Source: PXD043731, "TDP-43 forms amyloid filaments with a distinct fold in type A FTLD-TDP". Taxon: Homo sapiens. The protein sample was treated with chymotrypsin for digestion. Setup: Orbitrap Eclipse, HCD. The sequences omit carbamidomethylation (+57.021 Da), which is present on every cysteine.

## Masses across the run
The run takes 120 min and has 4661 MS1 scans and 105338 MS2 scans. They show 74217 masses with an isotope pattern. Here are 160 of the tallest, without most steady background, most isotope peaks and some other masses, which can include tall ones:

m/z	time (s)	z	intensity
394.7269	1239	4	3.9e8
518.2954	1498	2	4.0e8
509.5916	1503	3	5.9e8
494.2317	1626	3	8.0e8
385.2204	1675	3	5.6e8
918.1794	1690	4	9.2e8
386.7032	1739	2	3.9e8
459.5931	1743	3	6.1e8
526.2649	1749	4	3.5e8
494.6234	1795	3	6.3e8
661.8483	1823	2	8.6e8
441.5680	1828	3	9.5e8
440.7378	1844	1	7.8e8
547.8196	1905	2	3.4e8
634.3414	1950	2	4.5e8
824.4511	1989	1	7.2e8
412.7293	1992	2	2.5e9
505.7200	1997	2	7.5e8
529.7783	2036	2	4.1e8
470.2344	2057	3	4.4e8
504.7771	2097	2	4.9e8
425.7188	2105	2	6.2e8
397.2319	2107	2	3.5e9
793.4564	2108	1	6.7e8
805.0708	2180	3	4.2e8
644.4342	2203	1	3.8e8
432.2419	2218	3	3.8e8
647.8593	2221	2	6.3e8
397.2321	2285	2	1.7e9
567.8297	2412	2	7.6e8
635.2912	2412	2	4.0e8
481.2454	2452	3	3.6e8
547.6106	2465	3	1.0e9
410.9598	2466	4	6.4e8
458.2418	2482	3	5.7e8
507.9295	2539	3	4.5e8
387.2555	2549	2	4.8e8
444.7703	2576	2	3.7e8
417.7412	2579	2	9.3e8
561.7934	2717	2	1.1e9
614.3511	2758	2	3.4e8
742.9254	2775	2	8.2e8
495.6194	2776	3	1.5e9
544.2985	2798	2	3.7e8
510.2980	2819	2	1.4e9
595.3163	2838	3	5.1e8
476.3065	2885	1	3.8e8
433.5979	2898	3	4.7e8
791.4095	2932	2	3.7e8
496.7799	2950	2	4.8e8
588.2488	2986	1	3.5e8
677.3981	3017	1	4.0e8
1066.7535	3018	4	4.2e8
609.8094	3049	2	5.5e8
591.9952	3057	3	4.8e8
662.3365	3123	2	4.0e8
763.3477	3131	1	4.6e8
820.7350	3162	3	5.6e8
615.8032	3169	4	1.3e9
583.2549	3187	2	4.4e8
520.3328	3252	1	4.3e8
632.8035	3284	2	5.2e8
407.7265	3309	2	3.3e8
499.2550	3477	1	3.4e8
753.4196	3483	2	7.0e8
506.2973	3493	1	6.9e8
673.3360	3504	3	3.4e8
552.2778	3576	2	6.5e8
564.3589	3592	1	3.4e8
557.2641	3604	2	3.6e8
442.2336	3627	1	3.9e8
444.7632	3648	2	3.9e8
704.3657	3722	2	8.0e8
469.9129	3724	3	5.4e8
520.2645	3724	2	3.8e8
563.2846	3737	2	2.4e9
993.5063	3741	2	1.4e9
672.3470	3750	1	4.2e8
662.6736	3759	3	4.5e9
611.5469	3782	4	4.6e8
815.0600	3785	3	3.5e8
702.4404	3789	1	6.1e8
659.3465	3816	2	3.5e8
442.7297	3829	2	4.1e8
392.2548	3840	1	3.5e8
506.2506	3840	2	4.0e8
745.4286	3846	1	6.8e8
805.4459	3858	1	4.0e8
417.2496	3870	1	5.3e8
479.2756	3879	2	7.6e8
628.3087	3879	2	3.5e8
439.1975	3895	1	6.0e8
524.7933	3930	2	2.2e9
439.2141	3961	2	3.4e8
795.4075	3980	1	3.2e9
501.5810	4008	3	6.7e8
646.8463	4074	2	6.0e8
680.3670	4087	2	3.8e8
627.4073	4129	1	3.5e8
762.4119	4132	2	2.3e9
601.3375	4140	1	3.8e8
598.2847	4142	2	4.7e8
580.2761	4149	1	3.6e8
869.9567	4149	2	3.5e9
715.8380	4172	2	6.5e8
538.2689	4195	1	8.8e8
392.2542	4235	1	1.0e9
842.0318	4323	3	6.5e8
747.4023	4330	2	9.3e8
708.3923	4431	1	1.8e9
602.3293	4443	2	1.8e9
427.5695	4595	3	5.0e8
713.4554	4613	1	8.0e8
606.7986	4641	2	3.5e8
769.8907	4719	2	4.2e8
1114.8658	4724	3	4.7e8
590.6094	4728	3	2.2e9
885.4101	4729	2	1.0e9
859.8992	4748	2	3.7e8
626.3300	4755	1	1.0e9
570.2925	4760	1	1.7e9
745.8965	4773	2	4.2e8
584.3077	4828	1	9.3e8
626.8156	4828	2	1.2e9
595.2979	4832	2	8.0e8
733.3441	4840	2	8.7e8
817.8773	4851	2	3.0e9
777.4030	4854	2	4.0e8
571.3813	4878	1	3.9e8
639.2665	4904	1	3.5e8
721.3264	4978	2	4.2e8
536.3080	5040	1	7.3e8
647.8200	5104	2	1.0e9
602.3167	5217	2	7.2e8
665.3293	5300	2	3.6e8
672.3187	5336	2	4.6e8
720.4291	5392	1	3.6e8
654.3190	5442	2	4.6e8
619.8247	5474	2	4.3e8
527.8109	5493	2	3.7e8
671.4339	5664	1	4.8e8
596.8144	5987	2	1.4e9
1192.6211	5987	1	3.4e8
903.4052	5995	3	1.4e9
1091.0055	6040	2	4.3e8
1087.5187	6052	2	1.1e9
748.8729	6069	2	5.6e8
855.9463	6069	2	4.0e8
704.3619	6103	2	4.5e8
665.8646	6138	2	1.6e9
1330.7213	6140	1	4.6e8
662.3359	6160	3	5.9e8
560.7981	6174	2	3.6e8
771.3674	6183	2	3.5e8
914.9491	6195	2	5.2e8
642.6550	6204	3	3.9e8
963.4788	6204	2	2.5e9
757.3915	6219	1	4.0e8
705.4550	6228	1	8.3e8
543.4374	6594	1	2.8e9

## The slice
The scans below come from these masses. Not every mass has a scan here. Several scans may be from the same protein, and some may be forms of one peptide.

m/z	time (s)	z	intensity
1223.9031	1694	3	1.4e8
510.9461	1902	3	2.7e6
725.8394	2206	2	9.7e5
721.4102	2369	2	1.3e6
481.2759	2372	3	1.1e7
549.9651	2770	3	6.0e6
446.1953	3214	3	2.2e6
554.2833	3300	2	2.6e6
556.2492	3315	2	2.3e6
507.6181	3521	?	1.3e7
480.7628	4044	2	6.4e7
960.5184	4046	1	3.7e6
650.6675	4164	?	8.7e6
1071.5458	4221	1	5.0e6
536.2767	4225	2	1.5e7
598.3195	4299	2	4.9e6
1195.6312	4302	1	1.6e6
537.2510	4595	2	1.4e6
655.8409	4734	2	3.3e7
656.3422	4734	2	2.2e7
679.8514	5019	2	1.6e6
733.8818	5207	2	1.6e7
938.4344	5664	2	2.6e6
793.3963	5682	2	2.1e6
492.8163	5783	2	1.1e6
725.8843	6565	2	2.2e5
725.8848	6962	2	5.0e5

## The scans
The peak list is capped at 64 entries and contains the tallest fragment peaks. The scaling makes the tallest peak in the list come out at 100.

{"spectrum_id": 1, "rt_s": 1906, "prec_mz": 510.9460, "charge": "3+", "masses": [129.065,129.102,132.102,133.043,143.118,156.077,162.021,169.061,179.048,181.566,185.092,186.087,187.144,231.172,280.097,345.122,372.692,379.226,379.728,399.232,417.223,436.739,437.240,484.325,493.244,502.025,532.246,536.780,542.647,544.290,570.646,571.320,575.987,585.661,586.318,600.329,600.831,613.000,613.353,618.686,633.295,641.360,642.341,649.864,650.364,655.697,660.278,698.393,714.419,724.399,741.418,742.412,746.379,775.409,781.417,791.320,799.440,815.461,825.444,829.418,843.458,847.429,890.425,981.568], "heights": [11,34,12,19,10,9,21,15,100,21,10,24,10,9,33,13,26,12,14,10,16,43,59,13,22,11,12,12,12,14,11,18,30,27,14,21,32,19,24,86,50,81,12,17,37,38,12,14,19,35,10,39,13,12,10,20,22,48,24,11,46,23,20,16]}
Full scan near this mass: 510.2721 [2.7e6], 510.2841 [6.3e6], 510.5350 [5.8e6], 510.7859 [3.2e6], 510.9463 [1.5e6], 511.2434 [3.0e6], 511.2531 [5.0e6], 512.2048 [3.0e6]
Likeliest peptide: KVSAQGITLTDNQR, probability 90%
Protein: Tensin-1 (TNS1, Q9HBL0) (or a close relative)
Interpreted peaks:
y(3) 417.223
y(4) 532.246
b(6) 571.320
y(5) 633.295
y(6) 746.379
y(7)-H2O 829.418
y(7) 847.429
b(10)-H2O 981.568

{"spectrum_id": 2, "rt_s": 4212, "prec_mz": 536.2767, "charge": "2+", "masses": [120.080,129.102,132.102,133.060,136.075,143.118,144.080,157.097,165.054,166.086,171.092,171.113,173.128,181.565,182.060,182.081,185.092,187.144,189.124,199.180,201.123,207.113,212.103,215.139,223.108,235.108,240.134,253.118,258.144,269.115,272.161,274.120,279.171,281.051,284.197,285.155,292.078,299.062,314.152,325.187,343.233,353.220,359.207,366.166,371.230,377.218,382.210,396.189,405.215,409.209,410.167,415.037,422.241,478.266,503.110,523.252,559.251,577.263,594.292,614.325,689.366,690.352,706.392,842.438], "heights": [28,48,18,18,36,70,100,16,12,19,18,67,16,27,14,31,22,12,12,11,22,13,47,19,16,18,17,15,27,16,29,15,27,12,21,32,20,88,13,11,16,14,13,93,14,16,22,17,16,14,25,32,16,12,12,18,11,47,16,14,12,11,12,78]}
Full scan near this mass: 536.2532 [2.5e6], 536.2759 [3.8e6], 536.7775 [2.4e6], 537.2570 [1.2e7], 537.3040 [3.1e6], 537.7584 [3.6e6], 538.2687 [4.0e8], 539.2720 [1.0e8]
Likeliest peptide: GLNPLPNPSY, probability 99%
Protein: Alpha-internexin (INA, Q16352)
Interpreted peaks:
imm Y 136.075
a(2) 143.118
b(2) 171.113
y(1) 182.081
y(2) 269.115
b(3) 285.155
LNP internal 325.187
y(3) 366.166
b(4) 382.210
PNPS internal 396.189
NPLP internal 422.241
b(5)-NH3 478.266
y(5)-H2O 559.251
y(5) 577.263
b(7)-NH3 689.366
y(6) 690.352
b(7) 706.392

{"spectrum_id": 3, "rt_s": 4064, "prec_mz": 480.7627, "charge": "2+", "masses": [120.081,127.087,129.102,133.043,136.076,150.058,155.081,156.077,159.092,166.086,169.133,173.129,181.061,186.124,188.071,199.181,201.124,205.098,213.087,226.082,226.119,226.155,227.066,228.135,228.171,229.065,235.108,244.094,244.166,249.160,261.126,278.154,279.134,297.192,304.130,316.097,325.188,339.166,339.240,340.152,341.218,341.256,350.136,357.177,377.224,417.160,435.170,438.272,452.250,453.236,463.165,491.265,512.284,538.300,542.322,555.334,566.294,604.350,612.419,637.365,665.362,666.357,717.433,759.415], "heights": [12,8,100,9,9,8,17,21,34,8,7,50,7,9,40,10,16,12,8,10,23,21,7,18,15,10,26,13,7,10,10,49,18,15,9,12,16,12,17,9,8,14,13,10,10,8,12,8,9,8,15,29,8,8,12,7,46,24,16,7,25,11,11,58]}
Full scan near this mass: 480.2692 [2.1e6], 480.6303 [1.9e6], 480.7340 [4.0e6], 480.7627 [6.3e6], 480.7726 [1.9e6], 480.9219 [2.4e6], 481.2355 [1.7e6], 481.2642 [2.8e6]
Likeliest peptide: QDLLNVKM, probability 99%
Protein: Alpha-internexin (INA, Q16352) (or a close relative)
Interpreted peaks:
y(1) 150.058
b(2)-H2O 226.082
b(2)-NH3 227.066
b(2) 244.094
y(2)-NH3 261.126
y(2) 278.154
b(3)-H2O 339.166
b(3)-NH3 340.152
LLN internal 341.218
b(3) 357.177
y(3) 377.224
b(4)-H2O 452.250
b(4)-NH3 453.236
y(4) 491.265
b(5)-H2O 566.294
y(5) 604.350
b(6)-H2O 665.362
y(6) 717.433

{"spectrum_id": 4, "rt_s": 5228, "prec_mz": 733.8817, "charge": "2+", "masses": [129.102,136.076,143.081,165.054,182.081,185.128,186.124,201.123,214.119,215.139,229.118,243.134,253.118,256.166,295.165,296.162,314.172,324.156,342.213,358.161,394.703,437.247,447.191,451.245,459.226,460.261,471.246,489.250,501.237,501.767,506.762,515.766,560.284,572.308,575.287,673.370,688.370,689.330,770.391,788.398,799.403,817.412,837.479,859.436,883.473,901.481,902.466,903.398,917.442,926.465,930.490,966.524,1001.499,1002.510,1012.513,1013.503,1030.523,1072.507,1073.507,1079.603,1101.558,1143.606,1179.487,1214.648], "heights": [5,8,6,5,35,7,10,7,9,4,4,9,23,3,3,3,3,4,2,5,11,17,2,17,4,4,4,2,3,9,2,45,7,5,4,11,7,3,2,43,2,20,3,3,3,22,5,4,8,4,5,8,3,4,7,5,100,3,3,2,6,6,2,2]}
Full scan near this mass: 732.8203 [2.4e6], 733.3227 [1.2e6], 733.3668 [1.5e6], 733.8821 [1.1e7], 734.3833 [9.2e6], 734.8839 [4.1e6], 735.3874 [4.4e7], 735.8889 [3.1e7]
Likeliest peptide: NVKM(+15.99)ALDIEIAAY, probability 99%
Protein: Alpha-internexin (INA, Q16352) (or a close relative)
Interpreted peaks:
imm Y 136.076
AA internal 143.081
y(1) 182.081
AL internal 185.128
a(2) 186.124
LD-CO internal 201.123
b(2) 214.119
IE-CO internal 215.139
LD internal 229.118
IE internal 243.134
y(2) 253.118
IAA internal 256.166
EIA-H2O internal 296.162
EIA internal 314.172
y(3) 324.156
b(3) 342.213
DIE internal 358.161
b(7)++ 394.703
M(+15.99)ALD internal 447.191
b(8)++ 451.245
KM(+15.99)AL internal 460.261
LDIE internal 471.246
b(4) 489.250
b(9)-H2O++ 506.762
b(9)++ 515.766
b(5) 560.284
b(10)++ 572.308
b(6) 673.370
b(7)-H2O 770.391
b(7) 788.398
b(8)-CH4SO 837.479
b(8)-H2O 883.473
b(8) 901.481
b(9)-CH4SO 966.524
b(9)-H2O 1012.513
b(9)-NH3 1013.503
b(9) 1030.523
b(10)-CH4SO 1079.603
b(10) 1143.606
b(11) 1214.648

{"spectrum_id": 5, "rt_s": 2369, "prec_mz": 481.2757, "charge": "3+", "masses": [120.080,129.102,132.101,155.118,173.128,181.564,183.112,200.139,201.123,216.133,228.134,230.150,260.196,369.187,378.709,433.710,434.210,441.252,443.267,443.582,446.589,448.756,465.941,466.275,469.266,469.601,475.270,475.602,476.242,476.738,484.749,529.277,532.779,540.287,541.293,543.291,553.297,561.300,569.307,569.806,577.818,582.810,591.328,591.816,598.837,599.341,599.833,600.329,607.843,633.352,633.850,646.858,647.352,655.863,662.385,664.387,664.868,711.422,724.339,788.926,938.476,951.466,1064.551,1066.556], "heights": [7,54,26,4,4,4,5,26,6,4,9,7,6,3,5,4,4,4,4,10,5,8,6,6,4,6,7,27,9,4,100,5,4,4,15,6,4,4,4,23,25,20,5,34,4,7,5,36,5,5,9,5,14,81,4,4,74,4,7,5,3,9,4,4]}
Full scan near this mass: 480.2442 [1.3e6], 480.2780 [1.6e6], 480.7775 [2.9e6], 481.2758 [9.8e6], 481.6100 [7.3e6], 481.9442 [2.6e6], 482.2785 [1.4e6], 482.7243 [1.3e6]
Likeliest peptide: NLSERRPDITKL, probability 95%
Protein: Tensin-1 (TNS1, Q9HBL0)
Interpreted peaks:
y(1) 132.101
LS-CO internal 173.128
LS-H2O internal 183.112
a(2) 200.139
LS internal 201.123
b(2) 228.134
TK internal 230.150
y(2) 260.196
RPD internal 369.187
b(6)++ 378.709
prec-H2O+++ 475.270
prec-NH3+++ 475.602
b(8)++ 484.749
b(9)-NH3++ 532.779
b(9)++ 541.293
b(10)-H2O++ 582.810
b(10)++ 591.816
y(10)-H2O++ 598.837
y(10)++ 607.843
b(11)-H2O++ 646.858
b(11)-NH3++ 647.352
b(11)++ 655.863
y(11)++ 664.387
b(8)-NH3 951.466
b(9)-NH3 1064.551

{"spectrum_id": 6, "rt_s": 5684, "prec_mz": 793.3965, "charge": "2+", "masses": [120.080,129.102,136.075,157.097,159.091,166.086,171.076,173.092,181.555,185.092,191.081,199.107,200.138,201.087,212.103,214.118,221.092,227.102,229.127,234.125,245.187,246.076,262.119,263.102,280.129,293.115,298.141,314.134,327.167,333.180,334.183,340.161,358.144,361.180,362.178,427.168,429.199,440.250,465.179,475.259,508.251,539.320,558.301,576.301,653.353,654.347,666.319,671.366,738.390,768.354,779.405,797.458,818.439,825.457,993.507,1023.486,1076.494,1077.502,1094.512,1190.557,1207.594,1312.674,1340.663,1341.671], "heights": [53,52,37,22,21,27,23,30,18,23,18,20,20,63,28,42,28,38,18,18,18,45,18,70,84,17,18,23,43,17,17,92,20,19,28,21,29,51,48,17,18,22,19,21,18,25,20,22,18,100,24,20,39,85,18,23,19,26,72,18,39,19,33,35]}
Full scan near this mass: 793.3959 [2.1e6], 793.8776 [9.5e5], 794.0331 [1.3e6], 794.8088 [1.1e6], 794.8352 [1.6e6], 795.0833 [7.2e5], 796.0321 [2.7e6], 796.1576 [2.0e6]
Likeliest peptide: AELDPNQPASAIVNF, probability 99%
Protein: Tensin-1 (TNS1, Q9HBL0)
Interpreted peaks:
imm F 120.080
y(1) 166.086
a(2) 173.092
b(2) 201.087
y(2)-H2O 262.119
y(2)-NH3 263.102
y(2) 280.129
PASA internal 327.167
PNQ internal 340.161
b(4) 429.199
PASAI internal 440.250
y(4)-NH3 475.259
PNQPA internal 508.251
PASAIV internal 539.320
b(7) 768.354
y(8) 818.439
b(10) 1023.486
b(11)-H2O 1076.494
b(11) 1094.512
b(12)-NH3 1190.557
b(12) 1207.594

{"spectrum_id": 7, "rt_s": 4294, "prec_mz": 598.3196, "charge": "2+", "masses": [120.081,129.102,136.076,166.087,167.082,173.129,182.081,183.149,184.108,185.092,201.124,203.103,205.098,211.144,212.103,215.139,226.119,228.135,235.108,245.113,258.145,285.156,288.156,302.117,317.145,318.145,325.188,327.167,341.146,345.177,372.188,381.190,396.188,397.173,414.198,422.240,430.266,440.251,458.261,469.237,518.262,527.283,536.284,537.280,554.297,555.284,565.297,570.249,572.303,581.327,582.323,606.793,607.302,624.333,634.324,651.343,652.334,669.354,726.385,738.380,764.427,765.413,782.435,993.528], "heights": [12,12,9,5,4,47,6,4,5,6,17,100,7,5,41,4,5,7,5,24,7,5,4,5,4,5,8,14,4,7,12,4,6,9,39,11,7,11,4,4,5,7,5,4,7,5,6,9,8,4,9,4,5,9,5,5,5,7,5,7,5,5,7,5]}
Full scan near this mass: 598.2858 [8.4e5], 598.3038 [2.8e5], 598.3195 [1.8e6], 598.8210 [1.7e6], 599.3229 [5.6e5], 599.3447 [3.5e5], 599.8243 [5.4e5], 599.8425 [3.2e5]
Likeliest peptide: SISGLNPLPNPS, probability 99%
Protein: Alpha-internexin (INA, Q16352)
Interpreted peaks:
a(2) 173.129
PL-CO internal 183.149
NP-CO internal 184.108
y(2)-H2O 185.092
b(2) 201.124
y(2) 203.103
PL internal 211.144
NP internal 212.103
LN internal 228.135
ISG internal 258.145
GLN internal 285.156
b(3) 288.156
y(3) 317.145
LNP internal 325.188
b(4)-H2O 327.167
b(4) 345.177
SGLN internal 372.188
y(4)-H2O 396.188
y(4)-NH3 397.173
y(4) 414.198
NPLP internal 422.240
a(5) 430.266
b(5)-H2O 440.251
b(5) 458.261
y(5) 527.283
b(6)-H2O 554.297
b(6)-NH3 555.284
b(6) 572.303
y(6)-NH3 607.302
y(6) 624.333
b(7)-H2O 651.343
b(7)-NH3 652.334
b(7) 669.354
y(7) 738.380
b(8)-H2O 764.427
b(8)-NH3 765.413
b(8) 782.435
b(10) 993.528

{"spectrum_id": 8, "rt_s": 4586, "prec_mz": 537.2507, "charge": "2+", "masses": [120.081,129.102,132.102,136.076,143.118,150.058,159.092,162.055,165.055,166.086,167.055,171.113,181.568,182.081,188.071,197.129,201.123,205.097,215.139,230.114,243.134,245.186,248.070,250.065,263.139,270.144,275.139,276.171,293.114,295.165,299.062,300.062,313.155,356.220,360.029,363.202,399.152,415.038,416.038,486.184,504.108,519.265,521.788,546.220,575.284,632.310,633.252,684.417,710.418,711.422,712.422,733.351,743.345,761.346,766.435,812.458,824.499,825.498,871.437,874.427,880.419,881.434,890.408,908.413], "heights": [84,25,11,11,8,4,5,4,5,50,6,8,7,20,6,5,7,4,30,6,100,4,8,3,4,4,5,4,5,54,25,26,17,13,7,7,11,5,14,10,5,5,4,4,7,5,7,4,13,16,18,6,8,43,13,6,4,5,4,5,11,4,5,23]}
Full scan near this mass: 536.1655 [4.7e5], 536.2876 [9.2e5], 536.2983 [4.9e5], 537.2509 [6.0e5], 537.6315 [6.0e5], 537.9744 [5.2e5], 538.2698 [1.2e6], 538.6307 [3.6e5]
Likeliest peptide: KFSPDGEFF, probability 99%
Protein: DmX-like protein 1 (DMXL1, Q9Y485)
Interpreted peaks:
imm F 120.081
y(1) 166.086
b(2) 276.171
y(2) 313.155
b(3) 363.202
PDGE internal 399.152
PDGEF internal 546.220
b(5) 575.284
b(6) 632.310
a(7) 733.351
b(7) 761.346
a(8) 880.419
b(8)-H2O 890.408
b(8) 908.413

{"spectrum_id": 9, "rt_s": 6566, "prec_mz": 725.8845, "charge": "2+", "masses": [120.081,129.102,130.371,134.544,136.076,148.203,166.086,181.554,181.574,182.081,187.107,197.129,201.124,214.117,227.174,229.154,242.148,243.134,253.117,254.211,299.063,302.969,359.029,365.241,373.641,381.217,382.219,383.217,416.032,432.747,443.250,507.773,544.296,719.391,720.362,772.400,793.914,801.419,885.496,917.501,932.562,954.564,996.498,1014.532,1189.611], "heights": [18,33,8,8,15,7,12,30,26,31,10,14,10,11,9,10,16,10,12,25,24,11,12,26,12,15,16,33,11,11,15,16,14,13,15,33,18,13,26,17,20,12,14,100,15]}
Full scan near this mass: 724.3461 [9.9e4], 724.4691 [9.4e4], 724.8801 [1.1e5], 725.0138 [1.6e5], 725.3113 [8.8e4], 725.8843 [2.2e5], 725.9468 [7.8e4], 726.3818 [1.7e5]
Relative to scan 4, this peptide measures about 15.99 Da lighter. Recurring here: that scan's b(2), y(1) and y(2). Moved by the same mass, divided by the ion's charge: scan 4's b(5) to 544.296, b(7) to 772.400, b(8) to 885.496, b(8)++ to 443.250, b(9) to 1014.532.
Likeliest peptide: NVKMALDIEIAAY, probability 99%
Protein: Alpha-internexin (INA, Q16352) (or a close relative)
Interpreted peaks:
imm Y 136.076
y(1) 182.081
b(2) 214.117
y(2) 253.117
b(8)++ 443.250
b(9)++ 507.773
b(5) 544.296
b(7) 772.400
b(8) 885.496
b(9)-H2O 996.498
b(9) 1014.532

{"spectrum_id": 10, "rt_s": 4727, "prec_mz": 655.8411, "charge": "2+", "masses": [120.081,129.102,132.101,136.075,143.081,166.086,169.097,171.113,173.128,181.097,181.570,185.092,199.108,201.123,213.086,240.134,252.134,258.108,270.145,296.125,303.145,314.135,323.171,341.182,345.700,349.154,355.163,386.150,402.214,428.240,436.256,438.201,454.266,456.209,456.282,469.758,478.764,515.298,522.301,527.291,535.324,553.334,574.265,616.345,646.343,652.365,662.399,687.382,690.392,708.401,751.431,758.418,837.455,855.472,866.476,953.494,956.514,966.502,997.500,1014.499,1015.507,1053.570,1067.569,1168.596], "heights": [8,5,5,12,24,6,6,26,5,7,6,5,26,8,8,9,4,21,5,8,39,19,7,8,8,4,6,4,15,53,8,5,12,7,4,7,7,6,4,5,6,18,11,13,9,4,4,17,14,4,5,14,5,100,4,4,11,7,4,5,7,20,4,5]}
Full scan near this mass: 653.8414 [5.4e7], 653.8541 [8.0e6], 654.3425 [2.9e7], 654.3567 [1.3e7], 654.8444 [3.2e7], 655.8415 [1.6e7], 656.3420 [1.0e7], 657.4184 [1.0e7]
Likeliest peptide: AADPTPAATIVHF, probability 99%
Protein: Tensin-1 (TNS1, Q9HBL0)
Interpreted peaks:
imm F 120.081
b(2) 143.081
y(1) 166.086
PA internal 169.097
PT-CO internal 171.113
PT-H2O internal 181.097
DP-CO internal 185.092
PT internal 199.108
DP internal 213.086
PAA internal 240.134
TPA-H2O internal 252.134
b(3) 258.108
TPA internal 270.145
DPT-H2O internal 296.125
y(2) 303.145
DPT internal 314.135
TPAA internal 341.182
b(4) 355.163
y(3) 402.214
y(8)++ 428.240
b(5)-H2O 438.201
PAATI internal 454.266
b(5) 456.209
y(9)-H2O++ 469.758
y(9)++ 478.764
y(4) 515.298
y(10)++ 527.291
PAATIV internal 553.334
y(5) 616.345
y(6) 687.382
y(7) 758.418
y(8)-H2O 837.455
y(8) 855.472
y(9) 956.514
y(10) 1053.570
y(11) 1168.596

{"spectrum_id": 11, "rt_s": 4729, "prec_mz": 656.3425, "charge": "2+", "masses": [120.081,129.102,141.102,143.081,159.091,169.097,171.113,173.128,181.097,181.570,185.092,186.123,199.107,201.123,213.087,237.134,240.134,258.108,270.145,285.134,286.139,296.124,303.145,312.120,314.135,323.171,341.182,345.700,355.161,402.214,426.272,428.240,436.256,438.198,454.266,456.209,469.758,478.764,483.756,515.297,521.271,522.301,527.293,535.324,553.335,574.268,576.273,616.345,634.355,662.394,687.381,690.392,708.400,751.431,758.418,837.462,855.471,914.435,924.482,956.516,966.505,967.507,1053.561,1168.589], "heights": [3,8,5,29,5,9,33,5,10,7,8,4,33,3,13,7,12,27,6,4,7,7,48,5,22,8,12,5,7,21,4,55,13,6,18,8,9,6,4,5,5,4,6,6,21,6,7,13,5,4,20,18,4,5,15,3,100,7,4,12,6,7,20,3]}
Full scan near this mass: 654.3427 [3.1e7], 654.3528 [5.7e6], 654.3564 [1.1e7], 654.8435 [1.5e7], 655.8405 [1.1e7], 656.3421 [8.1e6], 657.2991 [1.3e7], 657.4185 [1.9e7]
Likeliest peptide: AADPTPAATIVHF at M+1, probability 99%
Protein: Tensin-1 (TNS1, Q9HBL0)
Interpreted peaks:
imm F 120.081
PA-CO internal 141.102
b(2) 143.081
PA internal 169.097
PT-CO internal 171.113
PT-H2O internal 181.097
DP-CO internal 185.092
PT internal 199.107
DP internal 213.087
VH internal 237.134
PAA internal 240.134
b(3) 258.108
TPA internal 270.145
y(2)-H2O 285.134
DPT-H2O internal 296.124
y(2) 303.145
DPT internal 314.135
TPAA internal 341.182
b(4) 355.161
y(3) 402.214
y(8)++ 428.240
b(5)-H2O 438.198
PAATI internal 454.266
b(5) 456.209
y(9)-H2O++ 469.758
y(9)++ 478.764
y(4) 515.297
y(10)++ 527.293
PAATIV internal 553.335
y(5) 616.345
y(6) 687.381
y(7) 758.418
y(8)-H2O 837.462
y(8) 855.471
y(9) 956.516
y(11) 1168.589

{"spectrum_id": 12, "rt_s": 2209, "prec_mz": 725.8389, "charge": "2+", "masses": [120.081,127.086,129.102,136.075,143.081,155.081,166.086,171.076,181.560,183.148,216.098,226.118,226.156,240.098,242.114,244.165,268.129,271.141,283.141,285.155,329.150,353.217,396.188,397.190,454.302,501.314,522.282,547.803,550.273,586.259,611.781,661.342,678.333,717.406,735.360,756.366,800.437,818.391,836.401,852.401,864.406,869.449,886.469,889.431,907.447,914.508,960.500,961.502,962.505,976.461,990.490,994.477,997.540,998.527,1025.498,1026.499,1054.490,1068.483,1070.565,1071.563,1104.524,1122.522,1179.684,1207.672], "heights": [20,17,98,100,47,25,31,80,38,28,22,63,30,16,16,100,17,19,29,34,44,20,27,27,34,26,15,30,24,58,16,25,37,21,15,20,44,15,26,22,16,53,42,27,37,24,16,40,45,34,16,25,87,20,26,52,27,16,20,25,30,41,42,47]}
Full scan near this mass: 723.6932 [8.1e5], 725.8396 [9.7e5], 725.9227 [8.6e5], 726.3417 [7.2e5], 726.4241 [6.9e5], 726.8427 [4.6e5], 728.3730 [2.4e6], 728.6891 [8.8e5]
Likeliest peptide: AAQAAHQGTASQYF, probability 99%
Protein: Copine-1 (CPNE1, Q99829)
Interpreted peaks:
imm F 120.081
imm Y 136.075
b(2) 143.081
y(1) 166.086
b(3) 271.141
y(2) 329.150
b(5)-NH3 396.188
a(6) 522.282
b(6) 550.273
b(7) 678.333
b(8) 735.360
b(9)-H2O 818.391
b(9) 836.401
b(10)-H2O 889.431
b(10) 907.447
b(11)-H2O 976.461
b(11) 994.477
b(12)-H2O 1104.524
b(12) 1122.522

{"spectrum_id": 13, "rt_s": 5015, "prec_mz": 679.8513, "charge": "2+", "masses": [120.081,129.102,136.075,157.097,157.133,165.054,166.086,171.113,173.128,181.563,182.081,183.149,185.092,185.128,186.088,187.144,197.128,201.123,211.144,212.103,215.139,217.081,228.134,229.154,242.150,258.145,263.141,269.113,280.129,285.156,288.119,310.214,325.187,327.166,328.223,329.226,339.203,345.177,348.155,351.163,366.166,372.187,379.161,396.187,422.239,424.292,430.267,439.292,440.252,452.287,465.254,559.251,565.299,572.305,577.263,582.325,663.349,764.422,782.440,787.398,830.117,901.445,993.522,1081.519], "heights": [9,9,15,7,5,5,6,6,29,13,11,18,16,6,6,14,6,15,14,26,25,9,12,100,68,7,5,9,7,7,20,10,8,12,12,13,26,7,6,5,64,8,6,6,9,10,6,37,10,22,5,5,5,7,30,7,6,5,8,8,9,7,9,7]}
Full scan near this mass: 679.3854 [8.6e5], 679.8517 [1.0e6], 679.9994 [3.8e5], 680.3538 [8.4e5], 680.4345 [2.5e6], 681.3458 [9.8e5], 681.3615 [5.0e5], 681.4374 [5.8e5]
Against scan 7, this peptide measures about 163.06 Da heavier. Recurring here: scan 7's b(2), b(4), b(6) and b(8). Shifted by that mass: that scan's y(2) to 366.166 (y(3) here), y(4) to 577.263 (y(5) here), y(6) to 787.398 (y(7) here), y(7) to 901.445 (y(8) here).
Likeliest peptide: SISGLNPLPNPSY, probability 99%
Protein: Alpha-internexin (INA, Q16352)
Interpreted peaks:
imm Y 136.075
a(2) 173.128
y(1) 182.081
b(2) 201.123
ISG internal 258.145
y(2) 269.113
GLN internal 285.156
LNP internal 325.187
b(4)-H2O 327.166
b(4) 345.177
y(3)-H2O 348.155
y(3) 366.166
SGLN internal 372.187
PNPS internal 396.187
NPLP internal 422.239
b(5)-H2O 440.252
y(5)-H2O 559.251
b(6) 572.305
y(5) 577.263
b(8) 782.440
y(7) 787.398
y(8) 901.445

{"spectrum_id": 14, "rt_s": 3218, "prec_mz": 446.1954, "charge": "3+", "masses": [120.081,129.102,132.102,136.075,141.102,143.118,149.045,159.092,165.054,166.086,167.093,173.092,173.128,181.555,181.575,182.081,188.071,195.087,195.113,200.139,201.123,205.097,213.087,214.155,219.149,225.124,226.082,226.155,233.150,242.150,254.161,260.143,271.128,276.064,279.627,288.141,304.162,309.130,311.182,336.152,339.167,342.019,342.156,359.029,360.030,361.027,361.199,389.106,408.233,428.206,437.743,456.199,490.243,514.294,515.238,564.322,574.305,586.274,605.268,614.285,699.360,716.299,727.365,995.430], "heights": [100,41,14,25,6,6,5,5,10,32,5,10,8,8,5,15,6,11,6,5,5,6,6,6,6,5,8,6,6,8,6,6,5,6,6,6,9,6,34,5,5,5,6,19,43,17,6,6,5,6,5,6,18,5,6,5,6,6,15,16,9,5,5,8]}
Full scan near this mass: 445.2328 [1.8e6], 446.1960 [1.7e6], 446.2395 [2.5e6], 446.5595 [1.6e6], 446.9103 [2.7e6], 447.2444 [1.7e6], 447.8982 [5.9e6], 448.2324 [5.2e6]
Likeliest peptide: FGHNFEDERW, probability 99%
Protein: DmX-like protein 1 (DMXL1, Q9Y485)
Interpreted peaks:
imm F 120.081
imm W 159.092
b(2) 205.097
GHN internal 309.130
b(3) 342.156
y(2) 361.199
a(4) 428.206
b(4) 456.199
y(3) 490.243
y(4) 605.268
y(5)-H2O 716.299
y(7) 995.430

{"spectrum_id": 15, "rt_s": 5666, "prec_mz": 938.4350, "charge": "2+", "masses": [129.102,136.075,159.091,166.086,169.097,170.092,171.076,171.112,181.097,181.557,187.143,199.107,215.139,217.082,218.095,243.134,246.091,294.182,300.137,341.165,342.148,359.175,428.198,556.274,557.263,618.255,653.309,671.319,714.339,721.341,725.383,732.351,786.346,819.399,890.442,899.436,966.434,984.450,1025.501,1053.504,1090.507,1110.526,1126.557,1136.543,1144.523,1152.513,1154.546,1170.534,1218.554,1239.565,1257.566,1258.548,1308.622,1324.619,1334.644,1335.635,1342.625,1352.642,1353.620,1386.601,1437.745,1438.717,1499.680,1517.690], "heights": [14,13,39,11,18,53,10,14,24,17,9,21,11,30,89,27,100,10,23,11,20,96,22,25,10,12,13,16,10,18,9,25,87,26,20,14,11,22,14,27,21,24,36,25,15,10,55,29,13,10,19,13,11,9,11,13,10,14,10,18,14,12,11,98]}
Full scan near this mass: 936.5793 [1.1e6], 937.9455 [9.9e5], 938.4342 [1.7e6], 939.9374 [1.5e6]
Likeliest peptide: NMLPAMQKDDPTWSEL, probability 90%
Protein: DmX-like protein 1 (DMXL1, Q9Y485)
Interpreted peaks:
imm W 159.091
a(2) 218.095
y(2)-H2O 243.134
b(2) 246.091
PAM internal 300.137
b(3)-H2O 341.165
b(3)-NH3 342.148
b(3) 359.175
PAMQ internal 428.198
PAMQKD internal 671.319
y(6)-H2O 714.339
y(6) 732.351
y(9) 1090.507
b(10) 1144.523
y(10) 1218.554
b(12)-H2O 1324.619
b(12) 1342.625
y(13)-H2O 1499.680
y(13) 1517.690

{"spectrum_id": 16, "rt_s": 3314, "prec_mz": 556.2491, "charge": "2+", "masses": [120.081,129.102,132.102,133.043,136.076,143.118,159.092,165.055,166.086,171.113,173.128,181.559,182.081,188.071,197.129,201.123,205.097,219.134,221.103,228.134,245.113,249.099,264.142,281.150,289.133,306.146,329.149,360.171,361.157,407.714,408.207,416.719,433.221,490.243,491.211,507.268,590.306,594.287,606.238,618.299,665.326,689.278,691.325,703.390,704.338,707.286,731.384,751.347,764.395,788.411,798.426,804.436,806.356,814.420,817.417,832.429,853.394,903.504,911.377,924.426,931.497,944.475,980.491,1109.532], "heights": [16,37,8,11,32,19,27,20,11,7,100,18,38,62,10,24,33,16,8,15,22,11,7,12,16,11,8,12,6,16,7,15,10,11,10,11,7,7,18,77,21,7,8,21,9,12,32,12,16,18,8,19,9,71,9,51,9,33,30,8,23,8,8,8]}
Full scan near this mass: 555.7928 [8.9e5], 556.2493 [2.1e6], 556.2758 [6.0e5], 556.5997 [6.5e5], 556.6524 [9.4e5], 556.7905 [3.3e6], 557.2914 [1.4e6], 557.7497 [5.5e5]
Likeliest peptide: SICKAMDTW, probability 85%
Protein: Tensin-1 (TNS1, Q9HBL0)
Interpreted peaks:
imm C(cam) 133.043
imm W 159.092
a(2) 173.128
b(2) 201.123
y(1) 205.097
y(2) 306.146
CKA internal 360.171
b(3) 361.157
CKAM internal 491.211
b(6) 691.325
y(6) 751.347
b(7) 806.356
y(7) 911.377

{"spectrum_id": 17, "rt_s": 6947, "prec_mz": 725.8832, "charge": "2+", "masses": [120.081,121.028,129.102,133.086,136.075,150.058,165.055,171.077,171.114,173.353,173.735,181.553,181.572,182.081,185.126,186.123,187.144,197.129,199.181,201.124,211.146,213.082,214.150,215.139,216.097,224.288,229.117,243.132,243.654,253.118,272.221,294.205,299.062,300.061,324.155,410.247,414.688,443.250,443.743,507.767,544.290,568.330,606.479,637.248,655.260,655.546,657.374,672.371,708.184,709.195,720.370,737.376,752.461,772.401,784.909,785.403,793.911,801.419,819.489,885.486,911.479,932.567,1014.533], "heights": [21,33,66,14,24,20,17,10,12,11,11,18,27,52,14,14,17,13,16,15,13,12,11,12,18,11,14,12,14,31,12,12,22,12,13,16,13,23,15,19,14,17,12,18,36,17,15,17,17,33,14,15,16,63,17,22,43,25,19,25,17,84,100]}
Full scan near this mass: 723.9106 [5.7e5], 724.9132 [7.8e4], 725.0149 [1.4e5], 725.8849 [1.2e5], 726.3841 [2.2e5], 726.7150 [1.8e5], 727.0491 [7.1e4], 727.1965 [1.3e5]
Same precursor as scan 9, but 6 min later. Recurring here: that scan's b(5), b(7), b(8), b(8)++, b(9), b(9)++, y(1) and y(2).
Likeliest peptide: NVKMALDIEIAAY, probability 99%
Protein: Alpha-internexin (INA, Q16352) (or a close relative)
Interpreted peaks:
imm Y 136.075
y(1) 182.081
a(2) 186.123
y(2) 253.118
y(3) 324.155
b(8)++ 443.250
b(9)++ 507.767
b(5) 544.290
b(6) 657.374
b(7) 772.401
b(8) 885.486
b(9) 1014.533

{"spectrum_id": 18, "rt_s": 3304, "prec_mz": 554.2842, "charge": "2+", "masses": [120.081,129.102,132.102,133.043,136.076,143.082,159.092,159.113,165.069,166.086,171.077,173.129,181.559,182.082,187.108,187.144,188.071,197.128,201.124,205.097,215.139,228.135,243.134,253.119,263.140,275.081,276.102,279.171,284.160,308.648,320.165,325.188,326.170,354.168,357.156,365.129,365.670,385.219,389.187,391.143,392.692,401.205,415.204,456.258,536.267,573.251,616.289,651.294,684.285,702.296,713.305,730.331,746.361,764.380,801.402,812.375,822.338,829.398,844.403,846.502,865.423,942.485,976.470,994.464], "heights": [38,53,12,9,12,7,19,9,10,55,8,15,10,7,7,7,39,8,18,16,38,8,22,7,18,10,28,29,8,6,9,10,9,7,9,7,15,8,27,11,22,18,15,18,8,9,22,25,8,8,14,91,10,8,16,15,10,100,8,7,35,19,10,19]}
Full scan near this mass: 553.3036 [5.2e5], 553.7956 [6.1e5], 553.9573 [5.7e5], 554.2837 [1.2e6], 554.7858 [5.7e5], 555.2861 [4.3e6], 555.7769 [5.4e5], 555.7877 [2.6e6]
Likeliest peptide: KQGAACNVLF, probability 99%
Protein: Tensin-1 (TNS1, Q9HBL0)
Interpreted peaks:
imm F 120.081
imm C(cam) 133.043
y(1) 166.086
y(2) 279.171
b(6)++ 308.648
b(7)-NH3++ 357.156
b(7)++ 365.670
b(4) 385.219
b(8)++ 415.204
b(5) 456.258
b(6) 616.289
b(7)-NH3 713.305
b(7) 730.331
a(8) 801.402
b(8)-NH3 812.375
b(8) 829.398
b(9) 942.485

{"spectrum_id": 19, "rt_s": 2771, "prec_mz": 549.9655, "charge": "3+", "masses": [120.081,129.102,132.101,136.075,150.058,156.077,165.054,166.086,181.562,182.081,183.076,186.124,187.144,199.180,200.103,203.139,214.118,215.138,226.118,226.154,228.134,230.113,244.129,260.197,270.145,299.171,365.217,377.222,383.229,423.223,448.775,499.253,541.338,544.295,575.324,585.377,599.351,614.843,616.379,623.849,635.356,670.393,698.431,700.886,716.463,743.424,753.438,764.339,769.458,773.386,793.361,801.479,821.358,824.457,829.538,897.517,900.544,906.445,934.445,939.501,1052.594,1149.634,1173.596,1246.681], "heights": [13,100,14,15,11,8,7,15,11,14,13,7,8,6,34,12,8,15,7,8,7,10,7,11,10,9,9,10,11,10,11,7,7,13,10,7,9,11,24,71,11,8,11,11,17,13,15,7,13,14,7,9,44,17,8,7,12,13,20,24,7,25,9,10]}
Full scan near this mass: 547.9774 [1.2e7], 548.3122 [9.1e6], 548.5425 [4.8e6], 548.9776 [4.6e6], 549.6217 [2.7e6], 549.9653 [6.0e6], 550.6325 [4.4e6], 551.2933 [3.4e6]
Likeliest peptide: KDGTPPIDAHTRNLL, probability 99%
Protein: Transforming growth factor-beta-induced protein ig-h3 (TGFBI, Q15582)
Interpreted peaks:
y(1) 132.101
b(2)-H2O 226.118
b(2) 244.129
y(6)++ 377.222
PPID internal 423.223
b(5) 499.253
prec-NH3+++ 544.295
y(10)++ 575.324
y(5)-NH3 599.351
y(11)-H2O++ 614.843
y(5) 616.379
y(11)++ 623.849
y(6) 753.438
y(8) 939.501
y(9) 1052.594
y(10) 1149.634
y(11) 1246.681

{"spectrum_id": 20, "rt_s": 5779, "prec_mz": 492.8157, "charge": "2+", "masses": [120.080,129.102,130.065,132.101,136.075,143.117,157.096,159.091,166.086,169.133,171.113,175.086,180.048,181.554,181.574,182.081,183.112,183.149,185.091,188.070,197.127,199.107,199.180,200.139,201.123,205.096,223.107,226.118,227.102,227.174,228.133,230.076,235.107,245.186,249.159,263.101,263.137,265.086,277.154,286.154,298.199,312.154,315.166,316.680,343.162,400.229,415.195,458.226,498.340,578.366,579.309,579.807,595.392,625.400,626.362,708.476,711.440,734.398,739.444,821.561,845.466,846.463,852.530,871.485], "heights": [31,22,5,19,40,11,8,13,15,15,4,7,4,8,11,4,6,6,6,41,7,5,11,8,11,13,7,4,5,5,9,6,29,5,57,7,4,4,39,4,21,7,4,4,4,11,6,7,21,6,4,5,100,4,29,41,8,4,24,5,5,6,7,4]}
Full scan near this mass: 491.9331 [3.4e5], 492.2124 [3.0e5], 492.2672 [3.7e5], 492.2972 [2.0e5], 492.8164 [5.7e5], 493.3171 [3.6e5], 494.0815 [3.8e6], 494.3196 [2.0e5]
Likeliest peptide: YLLPPRIL, probability 99%
Protein: Alpha-internexin (INA, Q16352)
Interpreted peaks:
y(1) 132.101
imm Y 136.075
y(2)-H2O 227.174
y(2) 245.186
a(2) 249.159
b(2) 277.154
y(5)++ 298.199
y(4) 498.340
y(5)-NH3 578.366
y(5) 595.392
y(6) 708.476
y(7) 821.561

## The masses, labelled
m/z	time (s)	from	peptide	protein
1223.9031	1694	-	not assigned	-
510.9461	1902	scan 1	KVSAQGITLTDNQR	TNS1 (or a close relative)
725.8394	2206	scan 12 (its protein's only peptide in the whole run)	AAQAAHQGTASQYF	CPNE1 (rests on one peptide)
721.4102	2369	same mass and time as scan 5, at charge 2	NLSERRPDITKL	TNS1
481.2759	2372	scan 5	NLSERRPDITKL	TNS1
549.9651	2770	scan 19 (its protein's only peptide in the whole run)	KDGTPPIDAHTRNLL	TGFBI (rests on one peptide)
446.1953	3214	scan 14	FGHNFEDERW	DMXL1
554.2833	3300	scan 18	KQGAACNVLF	TNS1
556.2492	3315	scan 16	SICKAMDTW	TNS1
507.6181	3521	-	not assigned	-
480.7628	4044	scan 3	QDLLNVKM	INA (or a close relative)
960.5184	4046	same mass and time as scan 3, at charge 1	QDLLNVKM	INA (or a close relative)
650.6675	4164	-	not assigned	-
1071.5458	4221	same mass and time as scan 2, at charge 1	GLNPLPNPSY	INA
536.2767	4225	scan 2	GLNPLPNPSY	INA
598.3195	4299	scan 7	SISGLNPLPNPS	INA
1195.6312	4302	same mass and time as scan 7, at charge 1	SISGLNPLPNPS	INA
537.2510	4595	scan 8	KFSPDGEFF	DMXL1
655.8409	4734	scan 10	AADPTPAATIVHF	TNS1
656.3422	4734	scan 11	AADPTPAATIVHF at M+1	TNS1
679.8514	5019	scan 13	SISGLNPLPNPSY	INA
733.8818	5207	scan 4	NVKM(+15.99)ALDIEIAAY	INA (or a close relative)
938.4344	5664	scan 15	NMLPAMQKDDPTWSEL	DMXL1
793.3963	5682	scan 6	AELDPNQPASAIVNF	TNS1
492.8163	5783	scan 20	YLLPPRIL	INA
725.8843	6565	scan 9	NVKMALDIEIAAY	INA (or a close relative)
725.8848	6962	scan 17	NVKMALDIEIAAY	INA (or a close relative)

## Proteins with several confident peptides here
- Scans 1, 5, 6, 10, 11, 16 and 18: 6 peptides of Tensin-1 (TNS1, Q9HBL0). These scans cover residues 184-195, 217-225, 1698-1707, 1731-1757 and 1813-1827 of its 1839 residues. 1 of the peptides could also come from a close relative.
- Scans 2, 3, 4, 7, 9, 13, 17 and 20: 6 peptides of Alpha-internexin (INA, Q16352). These scans cover residues 380-396 and 413-432 of its 499 residues. 2 of the peptides could also come from a close relative.
- Scans 8, 14 and 15: 3 peptides of DmX-like protein 1 (DMXL1, Q9Y485). These scans cover residues 175-183, 1588-1603 and 1668-1677 of its 3027 residues.